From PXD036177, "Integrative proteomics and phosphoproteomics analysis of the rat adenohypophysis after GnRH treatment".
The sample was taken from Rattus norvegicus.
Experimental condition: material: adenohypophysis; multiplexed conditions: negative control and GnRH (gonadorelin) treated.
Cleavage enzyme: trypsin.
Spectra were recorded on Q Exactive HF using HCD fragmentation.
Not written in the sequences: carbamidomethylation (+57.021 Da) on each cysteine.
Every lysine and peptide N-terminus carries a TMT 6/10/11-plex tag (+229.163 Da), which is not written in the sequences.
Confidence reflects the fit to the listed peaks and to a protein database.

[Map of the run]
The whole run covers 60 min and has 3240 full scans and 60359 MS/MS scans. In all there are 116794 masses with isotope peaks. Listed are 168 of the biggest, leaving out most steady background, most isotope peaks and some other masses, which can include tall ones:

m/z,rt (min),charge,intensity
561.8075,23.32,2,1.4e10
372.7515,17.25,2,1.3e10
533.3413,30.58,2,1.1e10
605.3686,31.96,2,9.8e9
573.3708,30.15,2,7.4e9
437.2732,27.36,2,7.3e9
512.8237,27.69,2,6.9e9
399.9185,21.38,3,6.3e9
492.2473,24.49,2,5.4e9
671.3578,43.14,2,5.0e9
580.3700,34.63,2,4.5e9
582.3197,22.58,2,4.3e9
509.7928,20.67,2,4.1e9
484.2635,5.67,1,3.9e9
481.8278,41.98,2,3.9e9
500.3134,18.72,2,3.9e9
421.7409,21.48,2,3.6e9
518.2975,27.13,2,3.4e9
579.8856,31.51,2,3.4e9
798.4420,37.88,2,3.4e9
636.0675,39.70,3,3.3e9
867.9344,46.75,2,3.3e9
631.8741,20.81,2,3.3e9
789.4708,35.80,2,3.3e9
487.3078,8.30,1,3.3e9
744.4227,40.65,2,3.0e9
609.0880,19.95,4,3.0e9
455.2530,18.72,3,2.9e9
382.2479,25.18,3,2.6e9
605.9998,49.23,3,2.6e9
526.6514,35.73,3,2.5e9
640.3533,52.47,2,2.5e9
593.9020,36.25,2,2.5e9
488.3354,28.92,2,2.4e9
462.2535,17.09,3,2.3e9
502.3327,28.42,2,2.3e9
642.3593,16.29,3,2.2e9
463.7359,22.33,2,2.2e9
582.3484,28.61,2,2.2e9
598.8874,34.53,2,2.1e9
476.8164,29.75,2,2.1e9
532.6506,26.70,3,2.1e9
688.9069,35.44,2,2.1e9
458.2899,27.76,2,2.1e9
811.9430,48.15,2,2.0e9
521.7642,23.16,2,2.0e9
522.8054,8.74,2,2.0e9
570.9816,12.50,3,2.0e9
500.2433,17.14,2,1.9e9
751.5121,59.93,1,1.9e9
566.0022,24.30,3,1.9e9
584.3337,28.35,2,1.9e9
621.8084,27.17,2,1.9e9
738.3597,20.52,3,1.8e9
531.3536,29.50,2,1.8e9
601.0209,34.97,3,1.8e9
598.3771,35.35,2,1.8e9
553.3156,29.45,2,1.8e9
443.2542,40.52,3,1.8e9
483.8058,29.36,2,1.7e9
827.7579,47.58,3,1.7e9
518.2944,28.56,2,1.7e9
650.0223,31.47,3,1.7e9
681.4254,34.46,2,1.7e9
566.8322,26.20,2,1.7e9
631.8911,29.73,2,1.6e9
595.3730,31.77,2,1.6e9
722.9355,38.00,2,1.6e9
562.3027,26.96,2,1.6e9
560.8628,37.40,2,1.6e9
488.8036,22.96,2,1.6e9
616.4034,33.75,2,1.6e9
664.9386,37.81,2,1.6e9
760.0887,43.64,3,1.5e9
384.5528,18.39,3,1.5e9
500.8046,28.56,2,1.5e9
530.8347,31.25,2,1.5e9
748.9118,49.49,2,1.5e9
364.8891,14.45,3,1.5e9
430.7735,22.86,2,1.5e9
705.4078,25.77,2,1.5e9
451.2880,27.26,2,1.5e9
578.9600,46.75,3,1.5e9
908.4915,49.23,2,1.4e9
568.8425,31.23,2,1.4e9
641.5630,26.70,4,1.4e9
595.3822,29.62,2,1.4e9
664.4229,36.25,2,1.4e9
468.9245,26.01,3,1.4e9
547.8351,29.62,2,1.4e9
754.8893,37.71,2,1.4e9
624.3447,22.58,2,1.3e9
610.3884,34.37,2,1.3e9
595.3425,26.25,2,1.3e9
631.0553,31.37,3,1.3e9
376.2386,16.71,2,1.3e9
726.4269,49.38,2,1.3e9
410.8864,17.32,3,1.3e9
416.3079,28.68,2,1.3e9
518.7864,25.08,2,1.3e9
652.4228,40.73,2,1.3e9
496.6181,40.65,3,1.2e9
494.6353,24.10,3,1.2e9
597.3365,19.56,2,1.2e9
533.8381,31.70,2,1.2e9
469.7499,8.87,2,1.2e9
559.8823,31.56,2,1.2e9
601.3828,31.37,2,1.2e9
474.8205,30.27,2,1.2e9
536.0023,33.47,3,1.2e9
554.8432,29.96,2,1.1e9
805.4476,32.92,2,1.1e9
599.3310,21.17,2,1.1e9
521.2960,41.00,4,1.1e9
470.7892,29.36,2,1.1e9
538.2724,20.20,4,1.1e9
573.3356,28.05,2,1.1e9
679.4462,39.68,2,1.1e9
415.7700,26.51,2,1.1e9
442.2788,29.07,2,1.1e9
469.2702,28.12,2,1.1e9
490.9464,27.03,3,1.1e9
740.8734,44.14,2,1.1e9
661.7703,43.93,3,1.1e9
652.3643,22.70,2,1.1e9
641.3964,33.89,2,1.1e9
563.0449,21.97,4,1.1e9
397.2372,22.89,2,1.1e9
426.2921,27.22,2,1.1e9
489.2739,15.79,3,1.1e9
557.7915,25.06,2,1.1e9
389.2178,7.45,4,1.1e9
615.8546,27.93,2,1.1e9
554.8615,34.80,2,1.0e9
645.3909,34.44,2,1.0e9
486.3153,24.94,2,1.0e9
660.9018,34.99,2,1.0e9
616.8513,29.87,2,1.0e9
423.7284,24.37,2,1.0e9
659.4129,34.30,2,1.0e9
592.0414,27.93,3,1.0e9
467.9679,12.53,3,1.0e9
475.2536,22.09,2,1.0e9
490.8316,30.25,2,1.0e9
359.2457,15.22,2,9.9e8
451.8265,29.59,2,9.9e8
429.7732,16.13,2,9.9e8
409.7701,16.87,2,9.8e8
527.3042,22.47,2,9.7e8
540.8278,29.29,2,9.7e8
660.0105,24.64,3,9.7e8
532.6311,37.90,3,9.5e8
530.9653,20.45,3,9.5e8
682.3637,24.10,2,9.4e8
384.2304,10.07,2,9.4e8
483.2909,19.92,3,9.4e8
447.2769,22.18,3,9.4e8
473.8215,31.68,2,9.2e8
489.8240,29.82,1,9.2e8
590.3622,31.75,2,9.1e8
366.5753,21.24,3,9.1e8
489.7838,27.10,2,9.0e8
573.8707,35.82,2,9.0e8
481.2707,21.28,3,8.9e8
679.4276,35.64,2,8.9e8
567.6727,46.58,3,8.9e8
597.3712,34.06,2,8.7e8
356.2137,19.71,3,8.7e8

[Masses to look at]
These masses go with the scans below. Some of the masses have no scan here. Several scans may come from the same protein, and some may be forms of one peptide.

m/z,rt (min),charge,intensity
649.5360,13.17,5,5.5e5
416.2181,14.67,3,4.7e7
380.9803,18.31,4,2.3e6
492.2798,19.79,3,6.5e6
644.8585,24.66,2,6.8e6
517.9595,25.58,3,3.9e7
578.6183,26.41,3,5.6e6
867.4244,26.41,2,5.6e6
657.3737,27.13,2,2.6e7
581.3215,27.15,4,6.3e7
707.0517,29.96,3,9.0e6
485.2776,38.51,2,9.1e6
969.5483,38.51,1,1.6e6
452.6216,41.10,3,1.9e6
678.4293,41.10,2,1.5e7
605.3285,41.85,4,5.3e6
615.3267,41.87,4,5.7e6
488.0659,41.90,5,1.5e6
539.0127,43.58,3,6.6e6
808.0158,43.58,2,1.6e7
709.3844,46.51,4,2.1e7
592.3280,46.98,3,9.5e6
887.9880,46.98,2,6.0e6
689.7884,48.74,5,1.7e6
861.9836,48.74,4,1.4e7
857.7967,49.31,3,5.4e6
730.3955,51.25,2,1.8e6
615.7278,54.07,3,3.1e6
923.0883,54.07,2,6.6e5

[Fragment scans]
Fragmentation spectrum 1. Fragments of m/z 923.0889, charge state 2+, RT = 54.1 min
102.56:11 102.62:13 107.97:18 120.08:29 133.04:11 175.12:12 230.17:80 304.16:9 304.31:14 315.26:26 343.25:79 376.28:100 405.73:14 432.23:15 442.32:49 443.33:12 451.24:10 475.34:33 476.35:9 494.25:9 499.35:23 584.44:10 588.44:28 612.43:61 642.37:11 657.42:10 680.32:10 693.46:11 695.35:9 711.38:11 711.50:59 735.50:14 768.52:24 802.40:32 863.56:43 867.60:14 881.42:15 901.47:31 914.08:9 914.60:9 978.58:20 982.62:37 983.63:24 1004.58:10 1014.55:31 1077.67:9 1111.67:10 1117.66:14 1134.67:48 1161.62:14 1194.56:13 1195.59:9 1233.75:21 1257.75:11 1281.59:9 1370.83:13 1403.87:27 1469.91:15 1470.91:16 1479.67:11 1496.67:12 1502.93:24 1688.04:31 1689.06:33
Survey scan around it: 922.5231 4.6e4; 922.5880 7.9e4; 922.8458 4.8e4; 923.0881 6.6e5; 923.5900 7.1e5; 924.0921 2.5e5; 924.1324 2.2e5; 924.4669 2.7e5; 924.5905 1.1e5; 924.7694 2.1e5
Suggested sequence: IVGLVGVDQFLVK [almost certain]
Interpreted peaks: y1 376.28, intact tag 230.17, b1 343.25, b4 612.43, b5 711.50, b2 442.32, y8 1134.67, y5 863.56, b8 982.62, y2 475.34, imm. F 120.08, y3 588.44, y11 1403.87, a1 315.26, b6 768.52, y12 1502.93, b3 499.35, y9 1233.75, y6 978.58, b12 13C 1470.91, b12 1469.91, y4 735.50, b7 867.60, y8-NH3 1117.66, b11 1370.83, b10 1257.75, a4 584.44, y7 1077.67, p-H2O++ 914.08

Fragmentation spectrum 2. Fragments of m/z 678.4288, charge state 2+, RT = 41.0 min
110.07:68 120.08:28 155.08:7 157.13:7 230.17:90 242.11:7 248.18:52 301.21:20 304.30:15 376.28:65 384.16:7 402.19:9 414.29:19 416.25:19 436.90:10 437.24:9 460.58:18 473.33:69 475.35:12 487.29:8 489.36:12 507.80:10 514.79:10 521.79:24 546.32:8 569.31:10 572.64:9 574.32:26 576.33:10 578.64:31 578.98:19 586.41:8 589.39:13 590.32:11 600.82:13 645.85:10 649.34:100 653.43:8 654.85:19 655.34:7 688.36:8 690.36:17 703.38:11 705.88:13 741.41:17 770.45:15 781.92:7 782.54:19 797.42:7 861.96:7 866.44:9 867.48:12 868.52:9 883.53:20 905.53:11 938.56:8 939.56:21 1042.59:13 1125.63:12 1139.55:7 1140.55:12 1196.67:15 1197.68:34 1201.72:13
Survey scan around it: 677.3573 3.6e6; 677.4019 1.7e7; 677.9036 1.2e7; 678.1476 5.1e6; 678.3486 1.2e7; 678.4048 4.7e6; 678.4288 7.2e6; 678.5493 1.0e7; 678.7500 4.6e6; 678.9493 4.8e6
Suggested sequence: ALCPVIPK [almost certain]
Interpreted peaks: intact tag 230.17, y2 473.33, y1 376.28, b3 574.32, b6 883.53, b1 301.21, y5 782.54, b2 414.29, y3 586.41

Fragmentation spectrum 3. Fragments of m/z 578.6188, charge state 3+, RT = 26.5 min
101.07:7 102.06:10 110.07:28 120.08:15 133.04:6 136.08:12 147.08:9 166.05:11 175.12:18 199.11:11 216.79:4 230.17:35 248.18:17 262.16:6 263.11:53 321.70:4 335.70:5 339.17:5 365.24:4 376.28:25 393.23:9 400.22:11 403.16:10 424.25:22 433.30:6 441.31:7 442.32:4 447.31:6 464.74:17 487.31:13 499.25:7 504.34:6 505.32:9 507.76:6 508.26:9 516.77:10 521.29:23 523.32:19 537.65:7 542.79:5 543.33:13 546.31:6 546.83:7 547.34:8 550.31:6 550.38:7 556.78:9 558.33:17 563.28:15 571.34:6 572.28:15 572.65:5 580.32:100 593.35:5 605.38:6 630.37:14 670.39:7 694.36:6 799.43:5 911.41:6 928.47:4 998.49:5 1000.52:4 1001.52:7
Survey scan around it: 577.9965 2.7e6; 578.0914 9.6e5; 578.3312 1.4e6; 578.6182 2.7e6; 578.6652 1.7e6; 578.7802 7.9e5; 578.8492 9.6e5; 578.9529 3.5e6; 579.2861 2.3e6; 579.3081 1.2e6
Suggested sequence: GHVFEESQVAGTPM[+15.9949] [highly likely]
Interpreted peaks: y2 263.11, intact tag 230.17, imm. H 110.07, b2 424.25, b3 523.32, b6++ 464.74, b8-H2O++ 563.28, b8++ 572.28, imm. F 120.08, y1 166.05, b5++ 400.22, y2-CH4SO 199.11, y4-H2O 403.16, imm. E 102.06, b7++ 508.26, imm. Q 101.07, b4 670.39, b7-H2O++ 499.25, b3++ 262.16, b4++ 335.70, b5 799.43, b6 928.47

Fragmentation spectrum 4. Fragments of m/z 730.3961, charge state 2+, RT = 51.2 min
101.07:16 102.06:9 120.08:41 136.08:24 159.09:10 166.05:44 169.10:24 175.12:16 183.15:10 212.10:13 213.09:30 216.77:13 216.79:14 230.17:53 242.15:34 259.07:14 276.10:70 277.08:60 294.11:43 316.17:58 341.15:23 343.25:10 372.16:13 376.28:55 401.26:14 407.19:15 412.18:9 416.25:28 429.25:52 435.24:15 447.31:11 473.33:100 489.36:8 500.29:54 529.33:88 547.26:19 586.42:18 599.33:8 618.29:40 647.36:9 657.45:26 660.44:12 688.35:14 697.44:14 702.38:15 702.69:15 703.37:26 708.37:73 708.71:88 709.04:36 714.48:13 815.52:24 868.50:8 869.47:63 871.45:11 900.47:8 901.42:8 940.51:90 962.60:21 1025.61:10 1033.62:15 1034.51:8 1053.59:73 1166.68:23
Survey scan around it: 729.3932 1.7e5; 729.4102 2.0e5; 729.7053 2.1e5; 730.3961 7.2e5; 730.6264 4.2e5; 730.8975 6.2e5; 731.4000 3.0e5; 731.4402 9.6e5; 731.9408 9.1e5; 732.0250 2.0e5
Suggested sequence: WLPAGDALLQM[+15.9949] [almost certain]
Interpreted peaks: b7 940.51, b2 529.33, b8 1053.59, y2-H2O 276.10, b6 869.47, y2-NH3 277.08, intact tag 230.17, y1 166.05, y2 294.11, b1 416.25, b9 1166.68, int. PAGD 341.15, imm. Q 101.07, y3 407.19, a8 1025.61, imm. W 159.09, y1-CH4SO 102.06, int. PAGDA 412.18

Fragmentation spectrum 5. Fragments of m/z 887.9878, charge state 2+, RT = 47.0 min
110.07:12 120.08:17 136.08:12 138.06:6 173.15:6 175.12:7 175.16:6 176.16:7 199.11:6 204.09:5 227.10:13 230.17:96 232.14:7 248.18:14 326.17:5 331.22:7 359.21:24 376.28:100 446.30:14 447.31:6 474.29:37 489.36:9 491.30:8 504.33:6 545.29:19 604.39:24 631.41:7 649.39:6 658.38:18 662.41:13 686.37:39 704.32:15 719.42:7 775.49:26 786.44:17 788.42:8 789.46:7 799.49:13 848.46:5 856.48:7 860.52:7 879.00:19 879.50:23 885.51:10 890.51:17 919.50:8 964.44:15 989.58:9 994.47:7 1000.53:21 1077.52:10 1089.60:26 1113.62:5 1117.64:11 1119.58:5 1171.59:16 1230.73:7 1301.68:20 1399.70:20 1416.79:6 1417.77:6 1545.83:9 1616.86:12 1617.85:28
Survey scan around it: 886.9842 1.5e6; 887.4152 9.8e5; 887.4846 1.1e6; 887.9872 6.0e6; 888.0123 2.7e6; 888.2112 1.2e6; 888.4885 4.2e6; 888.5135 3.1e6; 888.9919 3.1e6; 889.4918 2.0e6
Suggested sequence: PFPDGLAEDIDK [almost certain]
Interpreted peaks: y1 376.28, intact tag 230.17, b4 686.37, b2 474.29, y8 1089.60, y3 604.39, p-H2O++ 13C 879.50, y10 1301.68, b11 1399.70, p-H2O++ 879.00, a4 658.38, imm. F 120.08, b9 1171.59, a2 446.30, y2 491.30, y6 919.50, b6 856.48, y4 719.42, y5 848.46

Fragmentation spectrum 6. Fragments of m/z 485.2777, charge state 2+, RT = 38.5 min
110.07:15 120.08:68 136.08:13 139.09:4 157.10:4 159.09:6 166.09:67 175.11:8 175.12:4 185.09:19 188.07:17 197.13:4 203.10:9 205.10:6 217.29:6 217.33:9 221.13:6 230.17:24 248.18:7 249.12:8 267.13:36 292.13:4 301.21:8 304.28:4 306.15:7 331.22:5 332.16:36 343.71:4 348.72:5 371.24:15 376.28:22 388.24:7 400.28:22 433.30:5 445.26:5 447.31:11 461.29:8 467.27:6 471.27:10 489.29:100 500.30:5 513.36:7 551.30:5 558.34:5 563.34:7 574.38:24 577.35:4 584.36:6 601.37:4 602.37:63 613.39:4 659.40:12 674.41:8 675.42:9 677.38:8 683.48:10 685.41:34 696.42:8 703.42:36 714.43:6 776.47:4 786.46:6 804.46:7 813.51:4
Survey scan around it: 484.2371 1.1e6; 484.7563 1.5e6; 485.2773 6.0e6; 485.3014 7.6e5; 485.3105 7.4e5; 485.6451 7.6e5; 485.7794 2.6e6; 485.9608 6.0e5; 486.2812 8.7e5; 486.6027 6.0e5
Suggested sequence: TGTITTF [almost certain]
Interpreted peaks: b3 489.29, imm. F 120.08, y1 166.09, b4 602.37, y2 267.13, b5 703.42, b5-H2O 685.41, a4 574.38, intact tag 230.17, int. TT-H2O 185.09, b3-H2O 471.27, int. TT 203.10, y2-H2O 249.12, a3 461.29, int. TT-CO 175.11, b2 388.24, b6-H2O 786.46, b4-H2O 584.36, b1 331.22

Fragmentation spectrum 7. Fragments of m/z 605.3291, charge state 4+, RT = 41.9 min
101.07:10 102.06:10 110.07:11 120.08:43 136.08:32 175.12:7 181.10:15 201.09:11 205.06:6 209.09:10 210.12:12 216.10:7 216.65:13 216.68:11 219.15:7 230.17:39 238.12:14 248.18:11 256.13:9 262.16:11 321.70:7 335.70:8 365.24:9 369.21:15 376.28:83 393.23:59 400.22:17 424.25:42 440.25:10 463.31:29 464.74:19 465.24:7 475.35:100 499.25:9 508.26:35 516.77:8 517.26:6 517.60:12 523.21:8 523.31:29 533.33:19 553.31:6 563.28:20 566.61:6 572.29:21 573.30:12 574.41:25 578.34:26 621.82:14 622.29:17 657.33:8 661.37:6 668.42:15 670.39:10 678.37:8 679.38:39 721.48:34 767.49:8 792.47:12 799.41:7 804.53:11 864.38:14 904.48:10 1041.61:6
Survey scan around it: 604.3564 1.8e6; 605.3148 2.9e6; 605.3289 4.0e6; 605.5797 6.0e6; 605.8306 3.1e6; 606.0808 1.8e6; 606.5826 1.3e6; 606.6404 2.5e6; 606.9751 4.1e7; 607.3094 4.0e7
Compared with scan 3, this peptide measures about 684.45 Da heavier. Recurring here: scan 3's b3, b3++, b4, b4++, b5++, b6++, b7++ and b8++.
Suggested sequence: GHVFEESQVAGT[-18.0106]PM[+15.9949]FVVK [more likely than not]; else GHVFEESQVAGT[-18.0106]P[+15.9949]MFVVK [less likely]
The site of the modification is ambiguous.
Interpreted peaks (best match): y2 475.35, y1 376.28, imm. F 120.08, b2 424.25, intact tag 230.17, b7++ 508.26, y4 721.48, b3 523.31, y3 574.41, b8++ 572.29, b8-H2O++ 563.28, b6++ 464.74, b5++ 400.22, int. T[-18.0106]P 181.10, b9++ 621.82, int. GT[-18.0106]P 238.12, imm. H 110.07, b3++ 262.16, b4 670.39, imm. E 102.06, imm. Q 101.07, b7-H2O++ 499.25, b4++ 335.70, b10++ 657.33, int. SQ 216.10, y8++ 553.31

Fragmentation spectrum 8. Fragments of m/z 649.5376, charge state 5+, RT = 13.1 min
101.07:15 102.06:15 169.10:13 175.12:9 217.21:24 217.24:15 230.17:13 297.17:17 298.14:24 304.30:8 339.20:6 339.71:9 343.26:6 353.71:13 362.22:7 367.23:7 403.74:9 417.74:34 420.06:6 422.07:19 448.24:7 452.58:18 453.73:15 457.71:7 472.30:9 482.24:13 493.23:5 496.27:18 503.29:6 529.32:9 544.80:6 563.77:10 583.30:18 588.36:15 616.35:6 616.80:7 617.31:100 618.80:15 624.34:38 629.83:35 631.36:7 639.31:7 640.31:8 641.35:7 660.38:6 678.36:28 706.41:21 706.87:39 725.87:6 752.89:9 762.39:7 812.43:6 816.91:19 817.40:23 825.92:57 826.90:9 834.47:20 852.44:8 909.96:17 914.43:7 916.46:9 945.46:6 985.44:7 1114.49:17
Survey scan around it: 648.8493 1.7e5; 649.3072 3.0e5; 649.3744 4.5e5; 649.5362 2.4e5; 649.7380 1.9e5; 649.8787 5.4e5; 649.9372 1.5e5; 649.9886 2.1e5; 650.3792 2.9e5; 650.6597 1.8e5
Suggested sequence: not identified

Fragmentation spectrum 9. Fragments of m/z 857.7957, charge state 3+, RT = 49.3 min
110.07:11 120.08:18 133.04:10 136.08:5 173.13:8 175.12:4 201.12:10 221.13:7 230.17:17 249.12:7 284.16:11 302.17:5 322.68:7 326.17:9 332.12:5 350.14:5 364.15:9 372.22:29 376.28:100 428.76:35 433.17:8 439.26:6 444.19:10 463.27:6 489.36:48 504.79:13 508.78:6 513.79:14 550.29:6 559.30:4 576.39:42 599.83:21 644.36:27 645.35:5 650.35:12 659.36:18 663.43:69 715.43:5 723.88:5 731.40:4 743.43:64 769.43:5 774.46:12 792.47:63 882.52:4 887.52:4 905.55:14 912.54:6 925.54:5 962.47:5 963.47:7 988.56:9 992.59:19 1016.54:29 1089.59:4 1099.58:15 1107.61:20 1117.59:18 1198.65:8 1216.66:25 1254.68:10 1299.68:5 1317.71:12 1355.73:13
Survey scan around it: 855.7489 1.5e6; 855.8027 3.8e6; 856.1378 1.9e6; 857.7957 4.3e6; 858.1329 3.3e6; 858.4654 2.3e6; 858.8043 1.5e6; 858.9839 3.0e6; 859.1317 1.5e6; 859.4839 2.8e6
Suggested sequence: GQTQVLCTVTFDSLESSIK [almost certain]
Interpreted peaks: y1 376.28, y4 663.43, b5 743.43, y5 792.47, y2 489.36, y3 576.39, b7 1016.54, b4 644.36, b9 1216.66, y8 1107.61, y7 992.59, b8 1117.59, imm. F 120.08, intact tag 230.17, b8-H2O 1099.58, y6 905.55, y10 1355.73, y5-H2O 774.46, b10 1317.71, int. TVT-H2O 284.16, y9 1254.68, int. TV 201.12, imm. C(cam) 133.04, int. TFD 364.15, b9-H2O 1198.65, int. TV-CO 173.13, int. TF 249.12, int. TF-CO 221.13, int. FDS 350.14, a5 715.43, int. TVT 302.17, int. FDS-H2O 332.12, b10-H2O 1299.68, a8 1089.59

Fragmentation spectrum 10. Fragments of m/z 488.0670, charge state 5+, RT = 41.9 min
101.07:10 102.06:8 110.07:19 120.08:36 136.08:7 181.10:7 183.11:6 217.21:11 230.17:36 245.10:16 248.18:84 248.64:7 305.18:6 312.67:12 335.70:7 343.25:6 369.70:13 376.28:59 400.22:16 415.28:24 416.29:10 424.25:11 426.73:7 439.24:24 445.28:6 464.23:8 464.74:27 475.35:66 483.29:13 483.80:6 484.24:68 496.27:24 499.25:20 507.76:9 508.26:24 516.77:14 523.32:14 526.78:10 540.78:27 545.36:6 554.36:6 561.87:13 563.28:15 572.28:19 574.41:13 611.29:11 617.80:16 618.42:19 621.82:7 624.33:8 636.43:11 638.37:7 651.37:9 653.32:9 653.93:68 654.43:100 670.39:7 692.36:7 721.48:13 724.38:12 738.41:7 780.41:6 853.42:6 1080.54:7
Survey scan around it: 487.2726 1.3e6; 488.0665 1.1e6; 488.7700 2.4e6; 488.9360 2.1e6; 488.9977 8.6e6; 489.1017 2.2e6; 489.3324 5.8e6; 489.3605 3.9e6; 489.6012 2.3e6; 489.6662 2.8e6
Relative to scan 3, the neutral mass is about 702.46 Da heavier. Shared peaks include scan 3's b2, b3, b4, b4++, b5++, b6++, b7++ and b8++.
Suggested sequence: GHVFEESQVAGTPM[+15.9949]FVVK [almost certain]
Interpreted peaks: y2 475.35, y1 376.28, intact tag 230.17, imm. F 120.08, b6++ 464.74, b7++ 508.26, b7-H2O++ 499.25, imm. H 110.07, b8++ 572.28, b5++ 400.22, b8-H2O++ 563.28, b3 523.32, y4 721.48, y6++ 483.29, y3 574.41, b2 424.25, imm. Q 101.07, imm. E 102.06, y10-H2O++ 638.37, b4 670.39, b4++ 335.70, b9++ 621.82

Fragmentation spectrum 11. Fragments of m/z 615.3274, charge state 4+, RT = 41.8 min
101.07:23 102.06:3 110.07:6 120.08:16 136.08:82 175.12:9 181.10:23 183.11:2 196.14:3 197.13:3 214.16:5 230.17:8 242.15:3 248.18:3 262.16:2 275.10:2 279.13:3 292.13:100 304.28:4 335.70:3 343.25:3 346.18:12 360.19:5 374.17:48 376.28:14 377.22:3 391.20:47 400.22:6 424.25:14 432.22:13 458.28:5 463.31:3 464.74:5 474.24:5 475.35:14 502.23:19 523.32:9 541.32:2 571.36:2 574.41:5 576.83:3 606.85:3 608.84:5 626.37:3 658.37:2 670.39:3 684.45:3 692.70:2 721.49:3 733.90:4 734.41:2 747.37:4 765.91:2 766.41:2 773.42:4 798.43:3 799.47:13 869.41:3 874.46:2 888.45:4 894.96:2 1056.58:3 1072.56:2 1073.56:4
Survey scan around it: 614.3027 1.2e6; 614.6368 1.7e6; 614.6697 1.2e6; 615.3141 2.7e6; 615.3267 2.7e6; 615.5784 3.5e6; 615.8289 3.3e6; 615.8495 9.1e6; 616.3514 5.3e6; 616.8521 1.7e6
Suggested sequence: no confident match

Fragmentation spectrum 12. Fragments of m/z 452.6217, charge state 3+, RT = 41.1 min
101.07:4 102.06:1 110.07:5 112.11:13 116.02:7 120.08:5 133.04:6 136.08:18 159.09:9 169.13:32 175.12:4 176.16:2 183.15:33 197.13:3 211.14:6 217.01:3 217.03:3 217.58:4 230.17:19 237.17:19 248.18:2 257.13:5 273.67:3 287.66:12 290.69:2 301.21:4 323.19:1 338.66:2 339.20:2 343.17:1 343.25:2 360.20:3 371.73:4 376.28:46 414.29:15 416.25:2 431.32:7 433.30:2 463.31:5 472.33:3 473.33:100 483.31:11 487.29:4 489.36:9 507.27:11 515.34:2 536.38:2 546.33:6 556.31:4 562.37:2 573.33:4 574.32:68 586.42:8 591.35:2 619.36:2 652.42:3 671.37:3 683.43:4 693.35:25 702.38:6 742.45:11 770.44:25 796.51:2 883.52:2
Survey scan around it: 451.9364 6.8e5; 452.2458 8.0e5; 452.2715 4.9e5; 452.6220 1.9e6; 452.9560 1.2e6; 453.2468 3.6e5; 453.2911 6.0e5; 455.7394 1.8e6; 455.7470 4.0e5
Same neutral mass as scan 2, at another charge and at about the same time. Shared peaks include that scan's b1, b2, b3, b6, y1, y2 and y3.
Suggested sequence: ALCPVIPK [almost certain]
Interpreted peaks: y2 473.33, b3 574.32, y1 376.28, int. IP-CO 183.15, int. PV-CO 169.13, b5 770.44, intact tag 230.17, y2++ 237.17, b2 414.29, a5 742.45, y3 586.42, int. IP 211.14, imm. C(cam) 133.04, a3 546.33, b1 301.21, b3-H2O 556.31, int. PV 197.13, b6 883.52

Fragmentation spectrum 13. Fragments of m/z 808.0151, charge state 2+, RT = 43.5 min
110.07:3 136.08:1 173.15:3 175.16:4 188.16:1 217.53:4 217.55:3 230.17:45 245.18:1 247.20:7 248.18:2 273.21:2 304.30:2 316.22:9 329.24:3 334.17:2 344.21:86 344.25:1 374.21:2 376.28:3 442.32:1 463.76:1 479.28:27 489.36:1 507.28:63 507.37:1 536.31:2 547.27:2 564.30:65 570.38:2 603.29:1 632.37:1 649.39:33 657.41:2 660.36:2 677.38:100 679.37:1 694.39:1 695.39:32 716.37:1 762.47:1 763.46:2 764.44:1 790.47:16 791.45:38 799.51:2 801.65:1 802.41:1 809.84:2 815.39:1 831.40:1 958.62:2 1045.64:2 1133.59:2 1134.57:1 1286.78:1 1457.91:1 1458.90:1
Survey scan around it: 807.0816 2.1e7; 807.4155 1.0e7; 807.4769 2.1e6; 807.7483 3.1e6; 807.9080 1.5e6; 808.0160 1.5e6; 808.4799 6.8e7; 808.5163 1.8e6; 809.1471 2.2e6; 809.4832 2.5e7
Suggested sequence: VLQSPATTVLK [highly likely]
Interpreted peaks: intact tag 230.17, y1 376.28, b1 329.24, b3 570.38, y7 958.62, b4 657.41, y8 1045.64, p-NH3++ 799.51, b2 442.32, y10 1286.78, y2 489.36

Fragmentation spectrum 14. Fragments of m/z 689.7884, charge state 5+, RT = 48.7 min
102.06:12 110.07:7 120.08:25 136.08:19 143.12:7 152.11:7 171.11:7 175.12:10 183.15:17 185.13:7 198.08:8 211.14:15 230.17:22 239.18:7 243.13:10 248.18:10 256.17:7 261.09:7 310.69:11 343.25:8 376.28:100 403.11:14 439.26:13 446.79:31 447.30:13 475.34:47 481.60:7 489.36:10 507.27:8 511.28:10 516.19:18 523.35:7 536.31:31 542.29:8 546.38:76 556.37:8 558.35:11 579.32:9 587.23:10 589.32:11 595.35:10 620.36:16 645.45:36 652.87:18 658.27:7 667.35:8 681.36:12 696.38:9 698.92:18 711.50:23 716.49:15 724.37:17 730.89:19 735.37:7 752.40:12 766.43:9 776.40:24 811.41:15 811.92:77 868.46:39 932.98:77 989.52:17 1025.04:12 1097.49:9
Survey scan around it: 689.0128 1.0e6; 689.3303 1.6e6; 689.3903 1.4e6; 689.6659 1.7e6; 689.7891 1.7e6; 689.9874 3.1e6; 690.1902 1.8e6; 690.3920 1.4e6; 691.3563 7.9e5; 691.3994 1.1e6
Suggested sequence: ASFKPAEDSCALELAPILDNQAVAVK [almost certain]
Interpreted peaks: y1 376.28, b11++ 811.92, b13++ 932.98, y3 546.38, y2 475.34, b12++ 868.46, y4 645.45, b4++ 446.79, imm. F 120.08, b10++ 776.40, intact tag 230.17, b8++ 652.87, y11++ 698.92, b14++ 989.52, int. PI-CO 183.15, int. PI 211.14, y5 716.49, int. PILD 439.26, imm. E 102.06, int. PILDNQ 681.36, b15++ 1025.04, b7++ 595.35, int. LE 243.13, b9++ 696.38, int. AV 171.11, int. AL 185.13, int. AV-CO 143.12

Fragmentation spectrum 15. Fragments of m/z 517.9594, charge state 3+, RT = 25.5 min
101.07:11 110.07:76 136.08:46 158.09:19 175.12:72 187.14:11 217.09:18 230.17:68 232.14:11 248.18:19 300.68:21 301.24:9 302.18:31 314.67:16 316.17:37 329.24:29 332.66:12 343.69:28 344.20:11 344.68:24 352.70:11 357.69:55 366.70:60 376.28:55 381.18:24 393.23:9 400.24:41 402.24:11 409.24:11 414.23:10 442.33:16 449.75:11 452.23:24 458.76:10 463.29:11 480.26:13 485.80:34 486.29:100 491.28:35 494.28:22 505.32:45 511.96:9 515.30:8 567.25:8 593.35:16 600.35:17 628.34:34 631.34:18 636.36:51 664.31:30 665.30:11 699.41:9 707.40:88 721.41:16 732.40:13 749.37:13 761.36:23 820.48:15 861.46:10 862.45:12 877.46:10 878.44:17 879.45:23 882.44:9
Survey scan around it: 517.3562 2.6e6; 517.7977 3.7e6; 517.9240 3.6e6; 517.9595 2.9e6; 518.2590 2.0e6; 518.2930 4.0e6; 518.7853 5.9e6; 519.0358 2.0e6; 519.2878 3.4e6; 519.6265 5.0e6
Suggested sequence: YTHTIAMEK [almost certain]
Interpreted peaks: y4 707.40, imm. H 110.07, intact tag 230.17, b4++ 366.70, b4-H2O++ 357.69, y1 376.28, y3 636.36, imm. Y 136.08, y2 505.32, b3++ 316.17, b2 494.28, b3 631.34, y5 820.48, b4 732.40, b6-H2O++ 449.75, b5-H2O++ 414.23, b6++ 458.76, p-H2O+++ 511.96, b1 393.23

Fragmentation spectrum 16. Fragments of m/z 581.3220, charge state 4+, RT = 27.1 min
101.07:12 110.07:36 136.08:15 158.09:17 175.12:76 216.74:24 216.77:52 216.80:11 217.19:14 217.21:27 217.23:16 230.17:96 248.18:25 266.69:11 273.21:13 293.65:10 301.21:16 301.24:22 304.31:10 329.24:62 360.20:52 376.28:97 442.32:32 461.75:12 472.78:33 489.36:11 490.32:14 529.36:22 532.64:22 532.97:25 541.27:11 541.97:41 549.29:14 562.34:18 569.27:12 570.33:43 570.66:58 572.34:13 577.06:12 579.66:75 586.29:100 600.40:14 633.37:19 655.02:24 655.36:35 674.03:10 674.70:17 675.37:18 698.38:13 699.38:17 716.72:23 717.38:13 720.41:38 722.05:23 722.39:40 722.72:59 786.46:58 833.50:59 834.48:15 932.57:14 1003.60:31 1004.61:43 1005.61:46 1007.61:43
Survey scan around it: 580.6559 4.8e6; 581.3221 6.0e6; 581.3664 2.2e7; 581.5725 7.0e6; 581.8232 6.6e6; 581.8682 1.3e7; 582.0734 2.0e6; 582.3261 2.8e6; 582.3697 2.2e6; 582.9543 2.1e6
Suggested sequence: unassigned

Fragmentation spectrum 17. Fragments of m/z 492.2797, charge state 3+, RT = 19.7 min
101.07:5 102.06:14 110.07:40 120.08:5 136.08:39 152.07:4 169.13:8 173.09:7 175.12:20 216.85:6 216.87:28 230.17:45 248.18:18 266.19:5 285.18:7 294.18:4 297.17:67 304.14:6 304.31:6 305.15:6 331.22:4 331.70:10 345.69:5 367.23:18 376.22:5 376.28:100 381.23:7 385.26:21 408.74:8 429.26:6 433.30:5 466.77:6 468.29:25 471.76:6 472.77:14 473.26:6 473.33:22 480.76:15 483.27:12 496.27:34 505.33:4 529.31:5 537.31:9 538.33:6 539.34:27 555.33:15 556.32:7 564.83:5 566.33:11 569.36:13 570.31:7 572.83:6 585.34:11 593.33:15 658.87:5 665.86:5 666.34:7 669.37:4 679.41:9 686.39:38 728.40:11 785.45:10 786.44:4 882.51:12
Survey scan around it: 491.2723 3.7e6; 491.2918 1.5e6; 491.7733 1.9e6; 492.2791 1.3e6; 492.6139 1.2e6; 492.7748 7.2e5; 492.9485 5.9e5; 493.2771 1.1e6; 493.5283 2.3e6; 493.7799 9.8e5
Suggested sequence: HEPPVTAEPIR [almost certain]
Interpreted peaks: b3++ 297.17, intact tag 230.17, imm. H 110.07, y6 686.39, b2 496.27, y3 385.26, y1 175.12, b1 367.23, b3 593.33, imm. E 102.06, y8 882.51, y5 585.34, y7 785.45, b4++ 345.69, int. PPV 294.18

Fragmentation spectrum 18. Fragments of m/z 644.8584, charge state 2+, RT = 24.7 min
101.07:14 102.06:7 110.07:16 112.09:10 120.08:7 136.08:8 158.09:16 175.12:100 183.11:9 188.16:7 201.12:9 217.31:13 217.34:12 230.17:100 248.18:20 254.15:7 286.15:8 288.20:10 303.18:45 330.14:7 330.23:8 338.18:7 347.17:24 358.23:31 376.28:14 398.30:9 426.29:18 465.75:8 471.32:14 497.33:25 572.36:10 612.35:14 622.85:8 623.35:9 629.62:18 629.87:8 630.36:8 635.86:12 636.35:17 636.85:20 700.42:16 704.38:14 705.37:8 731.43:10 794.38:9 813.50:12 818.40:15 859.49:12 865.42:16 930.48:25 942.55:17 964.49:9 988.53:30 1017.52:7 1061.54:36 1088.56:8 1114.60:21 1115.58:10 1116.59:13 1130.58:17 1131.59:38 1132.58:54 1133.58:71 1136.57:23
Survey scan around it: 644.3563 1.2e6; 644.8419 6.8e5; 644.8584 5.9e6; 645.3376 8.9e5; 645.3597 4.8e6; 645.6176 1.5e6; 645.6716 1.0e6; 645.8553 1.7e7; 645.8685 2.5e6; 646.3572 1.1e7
Suggested sequence: QITQLEGDR [almost certain]
Interpreted peaks: intact tag 230.17, y1 175.12, b1 358.23, y3 347.17, b8 1114.60, p-NH3++ 13C 636.85, p-NH3++ 636.35, b6 942.55, y1-NH3 158.09, b4 700.42, y7 818.40, imm. Q 101.07, b2 471.32, b5 813.50, p-H2O++ 635.86, imm. R-NH3 112.09, b3 572.36, a1 330.23, imm. E 102.06, y3-NH3 330.14

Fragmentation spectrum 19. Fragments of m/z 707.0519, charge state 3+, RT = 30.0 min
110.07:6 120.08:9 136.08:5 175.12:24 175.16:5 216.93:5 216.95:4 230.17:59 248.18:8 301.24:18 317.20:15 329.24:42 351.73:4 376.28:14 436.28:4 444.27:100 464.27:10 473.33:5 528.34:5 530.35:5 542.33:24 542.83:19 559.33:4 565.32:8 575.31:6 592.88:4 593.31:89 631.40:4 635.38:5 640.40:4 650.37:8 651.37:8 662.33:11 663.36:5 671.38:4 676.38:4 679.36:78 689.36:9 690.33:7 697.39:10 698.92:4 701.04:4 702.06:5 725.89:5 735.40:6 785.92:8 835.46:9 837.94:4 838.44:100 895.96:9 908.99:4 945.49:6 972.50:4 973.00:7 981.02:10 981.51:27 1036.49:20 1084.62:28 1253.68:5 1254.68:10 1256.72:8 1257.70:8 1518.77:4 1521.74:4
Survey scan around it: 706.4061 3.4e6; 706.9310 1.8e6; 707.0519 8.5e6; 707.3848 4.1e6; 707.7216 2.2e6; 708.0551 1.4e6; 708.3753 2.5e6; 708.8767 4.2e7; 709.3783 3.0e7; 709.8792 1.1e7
Suggested sequence: VDPQGKPCETVFQR [almost certain]
Interpreted peaks: b2 444.27, y12++ 838.44, intact tag 230.17, b1 329.24, b6++ 542.33, y1 175.12, y8 1036.49, a1 301.24, y13++ 895.96, imm. F 120.08, b11++ 835.46, b4-H2O 651.37, y5 650.37, b10++ 785.92, b9++ 735.40, y10++ 725.89, p-H2O+++ 701.04, b12++ 908.99, int. PQGK 640.40

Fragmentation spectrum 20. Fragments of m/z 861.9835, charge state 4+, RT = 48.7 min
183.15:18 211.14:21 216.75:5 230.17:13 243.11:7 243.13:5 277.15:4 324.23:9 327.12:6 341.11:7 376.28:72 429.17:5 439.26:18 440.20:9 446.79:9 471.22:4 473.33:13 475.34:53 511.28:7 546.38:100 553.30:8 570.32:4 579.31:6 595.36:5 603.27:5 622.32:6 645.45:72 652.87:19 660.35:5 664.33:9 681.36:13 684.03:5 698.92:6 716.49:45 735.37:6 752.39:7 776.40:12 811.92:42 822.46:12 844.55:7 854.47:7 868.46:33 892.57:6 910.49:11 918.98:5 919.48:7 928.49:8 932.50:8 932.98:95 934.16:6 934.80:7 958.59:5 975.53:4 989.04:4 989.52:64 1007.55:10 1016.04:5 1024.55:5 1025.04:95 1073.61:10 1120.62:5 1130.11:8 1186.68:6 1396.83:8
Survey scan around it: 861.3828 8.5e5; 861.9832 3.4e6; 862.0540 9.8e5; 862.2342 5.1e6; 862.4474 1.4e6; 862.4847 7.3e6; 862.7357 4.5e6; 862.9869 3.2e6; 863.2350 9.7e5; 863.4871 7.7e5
Same neutral mass as scan 14, in a different charge state and at about the same time. Shared peaks include that scan's b14++, b15++, y1, y2, y3, y4, y5 and y11++.
Suggested sequence: ASFKPAEDSCALELAPILDNQAVAVK [almost certain]
Interpreted peaks: y3 546.38, b13++ 932.98, b15++ 1025.04, y4 645.45, y1 376.28, b14++ 989.52, y2 475.34, y5 716.49, b11++ 811.92, b12++ 868.46, int. PI 211.14, b8++ 652.87, int. PILD 439.26, int. PI-CO 183.15, intact tag 230.17, int. PILDNQ 681.36, b10++ 776.40, y8 1073.61, b4++ 446.79, int. PIL 324.23, int. PILDN 553.30, y11 1396.83, b17++ 1130.11, int. NQ 243.11, y6 844.55, y11++ 698.92, b4 892.57, y7 958.59, int. LE 243.13, b15-H2O++ 1016.04, b7++ 595.36, int. DNQA 429.17, int. LDNQ 471.22

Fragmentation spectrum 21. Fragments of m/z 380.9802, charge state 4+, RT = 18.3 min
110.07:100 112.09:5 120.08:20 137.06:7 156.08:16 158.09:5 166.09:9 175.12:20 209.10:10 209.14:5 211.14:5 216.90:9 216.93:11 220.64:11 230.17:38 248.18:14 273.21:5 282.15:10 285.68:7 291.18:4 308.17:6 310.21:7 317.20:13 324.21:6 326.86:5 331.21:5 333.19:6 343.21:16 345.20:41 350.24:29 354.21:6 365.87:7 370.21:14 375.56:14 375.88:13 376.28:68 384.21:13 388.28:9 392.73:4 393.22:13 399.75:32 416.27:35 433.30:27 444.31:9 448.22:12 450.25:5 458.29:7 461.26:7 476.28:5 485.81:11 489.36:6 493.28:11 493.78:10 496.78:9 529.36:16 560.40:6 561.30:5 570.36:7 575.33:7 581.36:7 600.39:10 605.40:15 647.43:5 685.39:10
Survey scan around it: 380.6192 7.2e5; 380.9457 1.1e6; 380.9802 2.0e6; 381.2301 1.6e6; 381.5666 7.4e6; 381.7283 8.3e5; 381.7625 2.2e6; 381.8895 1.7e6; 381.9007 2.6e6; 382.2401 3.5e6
Suggested sequence: SVIAHVDHGK [almost certain]
Interpreted peaks: imm. H 110.07, y1 376.28, intact tag 230.17, b2 416.27, y2 433.30, b3 529.36, b1 317.20, y5-NH3++ 384.21, y4 685.39, b4 600.39, a2 388.28, y7++ 496.78, y6++ 461.26, y3 570.36, y3++ 285.68, int. AHV 308.17, b7++ 476.28, y5++ 392.73

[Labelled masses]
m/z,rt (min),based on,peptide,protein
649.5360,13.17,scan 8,unlabelled,-
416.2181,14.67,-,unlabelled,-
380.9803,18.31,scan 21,SVIAHVDHGK,Eef2
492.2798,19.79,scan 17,HEPPVTAEPIR,Rpusd2
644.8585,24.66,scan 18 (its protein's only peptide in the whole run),QITQLEGDR,Stx8 (rests on one peptide)
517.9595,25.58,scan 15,YTHTIAMEK,Pnpt1
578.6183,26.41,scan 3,GHVFEESQVAGTPM[+15.9949],Eef2
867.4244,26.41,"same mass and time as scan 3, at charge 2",GHVFEESQVAGTPM[+15.9949],Eef2
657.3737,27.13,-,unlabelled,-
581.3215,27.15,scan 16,unlabelled,-
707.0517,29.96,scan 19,VDPQGKPCETVFQR,Rpusd2
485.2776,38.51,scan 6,TGTITTF,Eef2
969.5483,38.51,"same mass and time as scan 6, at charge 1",TGTITTF,Eef2
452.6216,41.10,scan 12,ALCPVIPK,Pnpt1
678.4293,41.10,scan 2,ALCPVIPK,Pnpt1
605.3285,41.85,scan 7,GHVFEESQVAGT[-18.0106]PM[+15.9949]FVVK (uncertain),"Eef2, if the peptide is right"
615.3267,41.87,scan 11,unlabelled,-
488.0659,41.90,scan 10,GHVFEESQVAGTPM[+15.9949]FVVK,Eef2
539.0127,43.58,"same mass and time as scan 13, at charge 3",VLQSPATTVLK,Pnpt1
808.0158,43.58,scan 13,VLQSPATTVLK,Pnpt1
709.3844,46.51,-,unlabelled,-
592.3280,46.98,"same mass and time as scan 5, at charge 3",PFPDGLAEDIDK,Eef2
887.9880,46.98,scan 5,PFPDGLAEDIDK,Eef2
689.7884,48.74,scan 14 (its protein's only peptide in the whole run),ASFKPAEDSCALELAPILDNQAVAVK,Podxl (rests on one peptide)
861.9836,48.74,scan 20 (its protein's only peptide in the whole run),ASFKPAEDSCALELAPILDNQAVAVK,Podxl (rests on one peptide)
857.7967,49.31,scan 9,GQTQVLCTVTFDSLESSIK,Pnpt1
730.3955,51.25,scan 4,WLPAGDALLQM[+15.9949],Eef2
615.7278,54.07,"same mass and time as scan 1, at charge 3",IVGLVGVDQFLVK,Eef2
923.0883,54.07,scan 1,IVGLVGVDQFLVK,Eef2

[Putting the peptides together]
- Scans 1, 3, 4, 5, 6, 10 and 21: 7 peptides of Elongation factor 2 (Eef2, P05197). These scans cover residues 23-32, 343-353, 469-488, 608-619 and 768-785 of its 858 residues. Scan 7 may belong here too.
- Scans 2, 9, 12, 13 and 15: 4 peptides of Polyribonucleotide nucleotidyltransferase 1, mitochondrial (Pnpt1, G3V6G7). These scans cover residues 286-294, 389-407, 457-464 and 751-761 of its 784 residues.
- Scans 17 and 19: 2 peptides of RNA pseudouridine synthase domain containing 2 (Rpusd2, D4ACD4). These scans cover residues 242-252 and 365-378 of its 568 residues.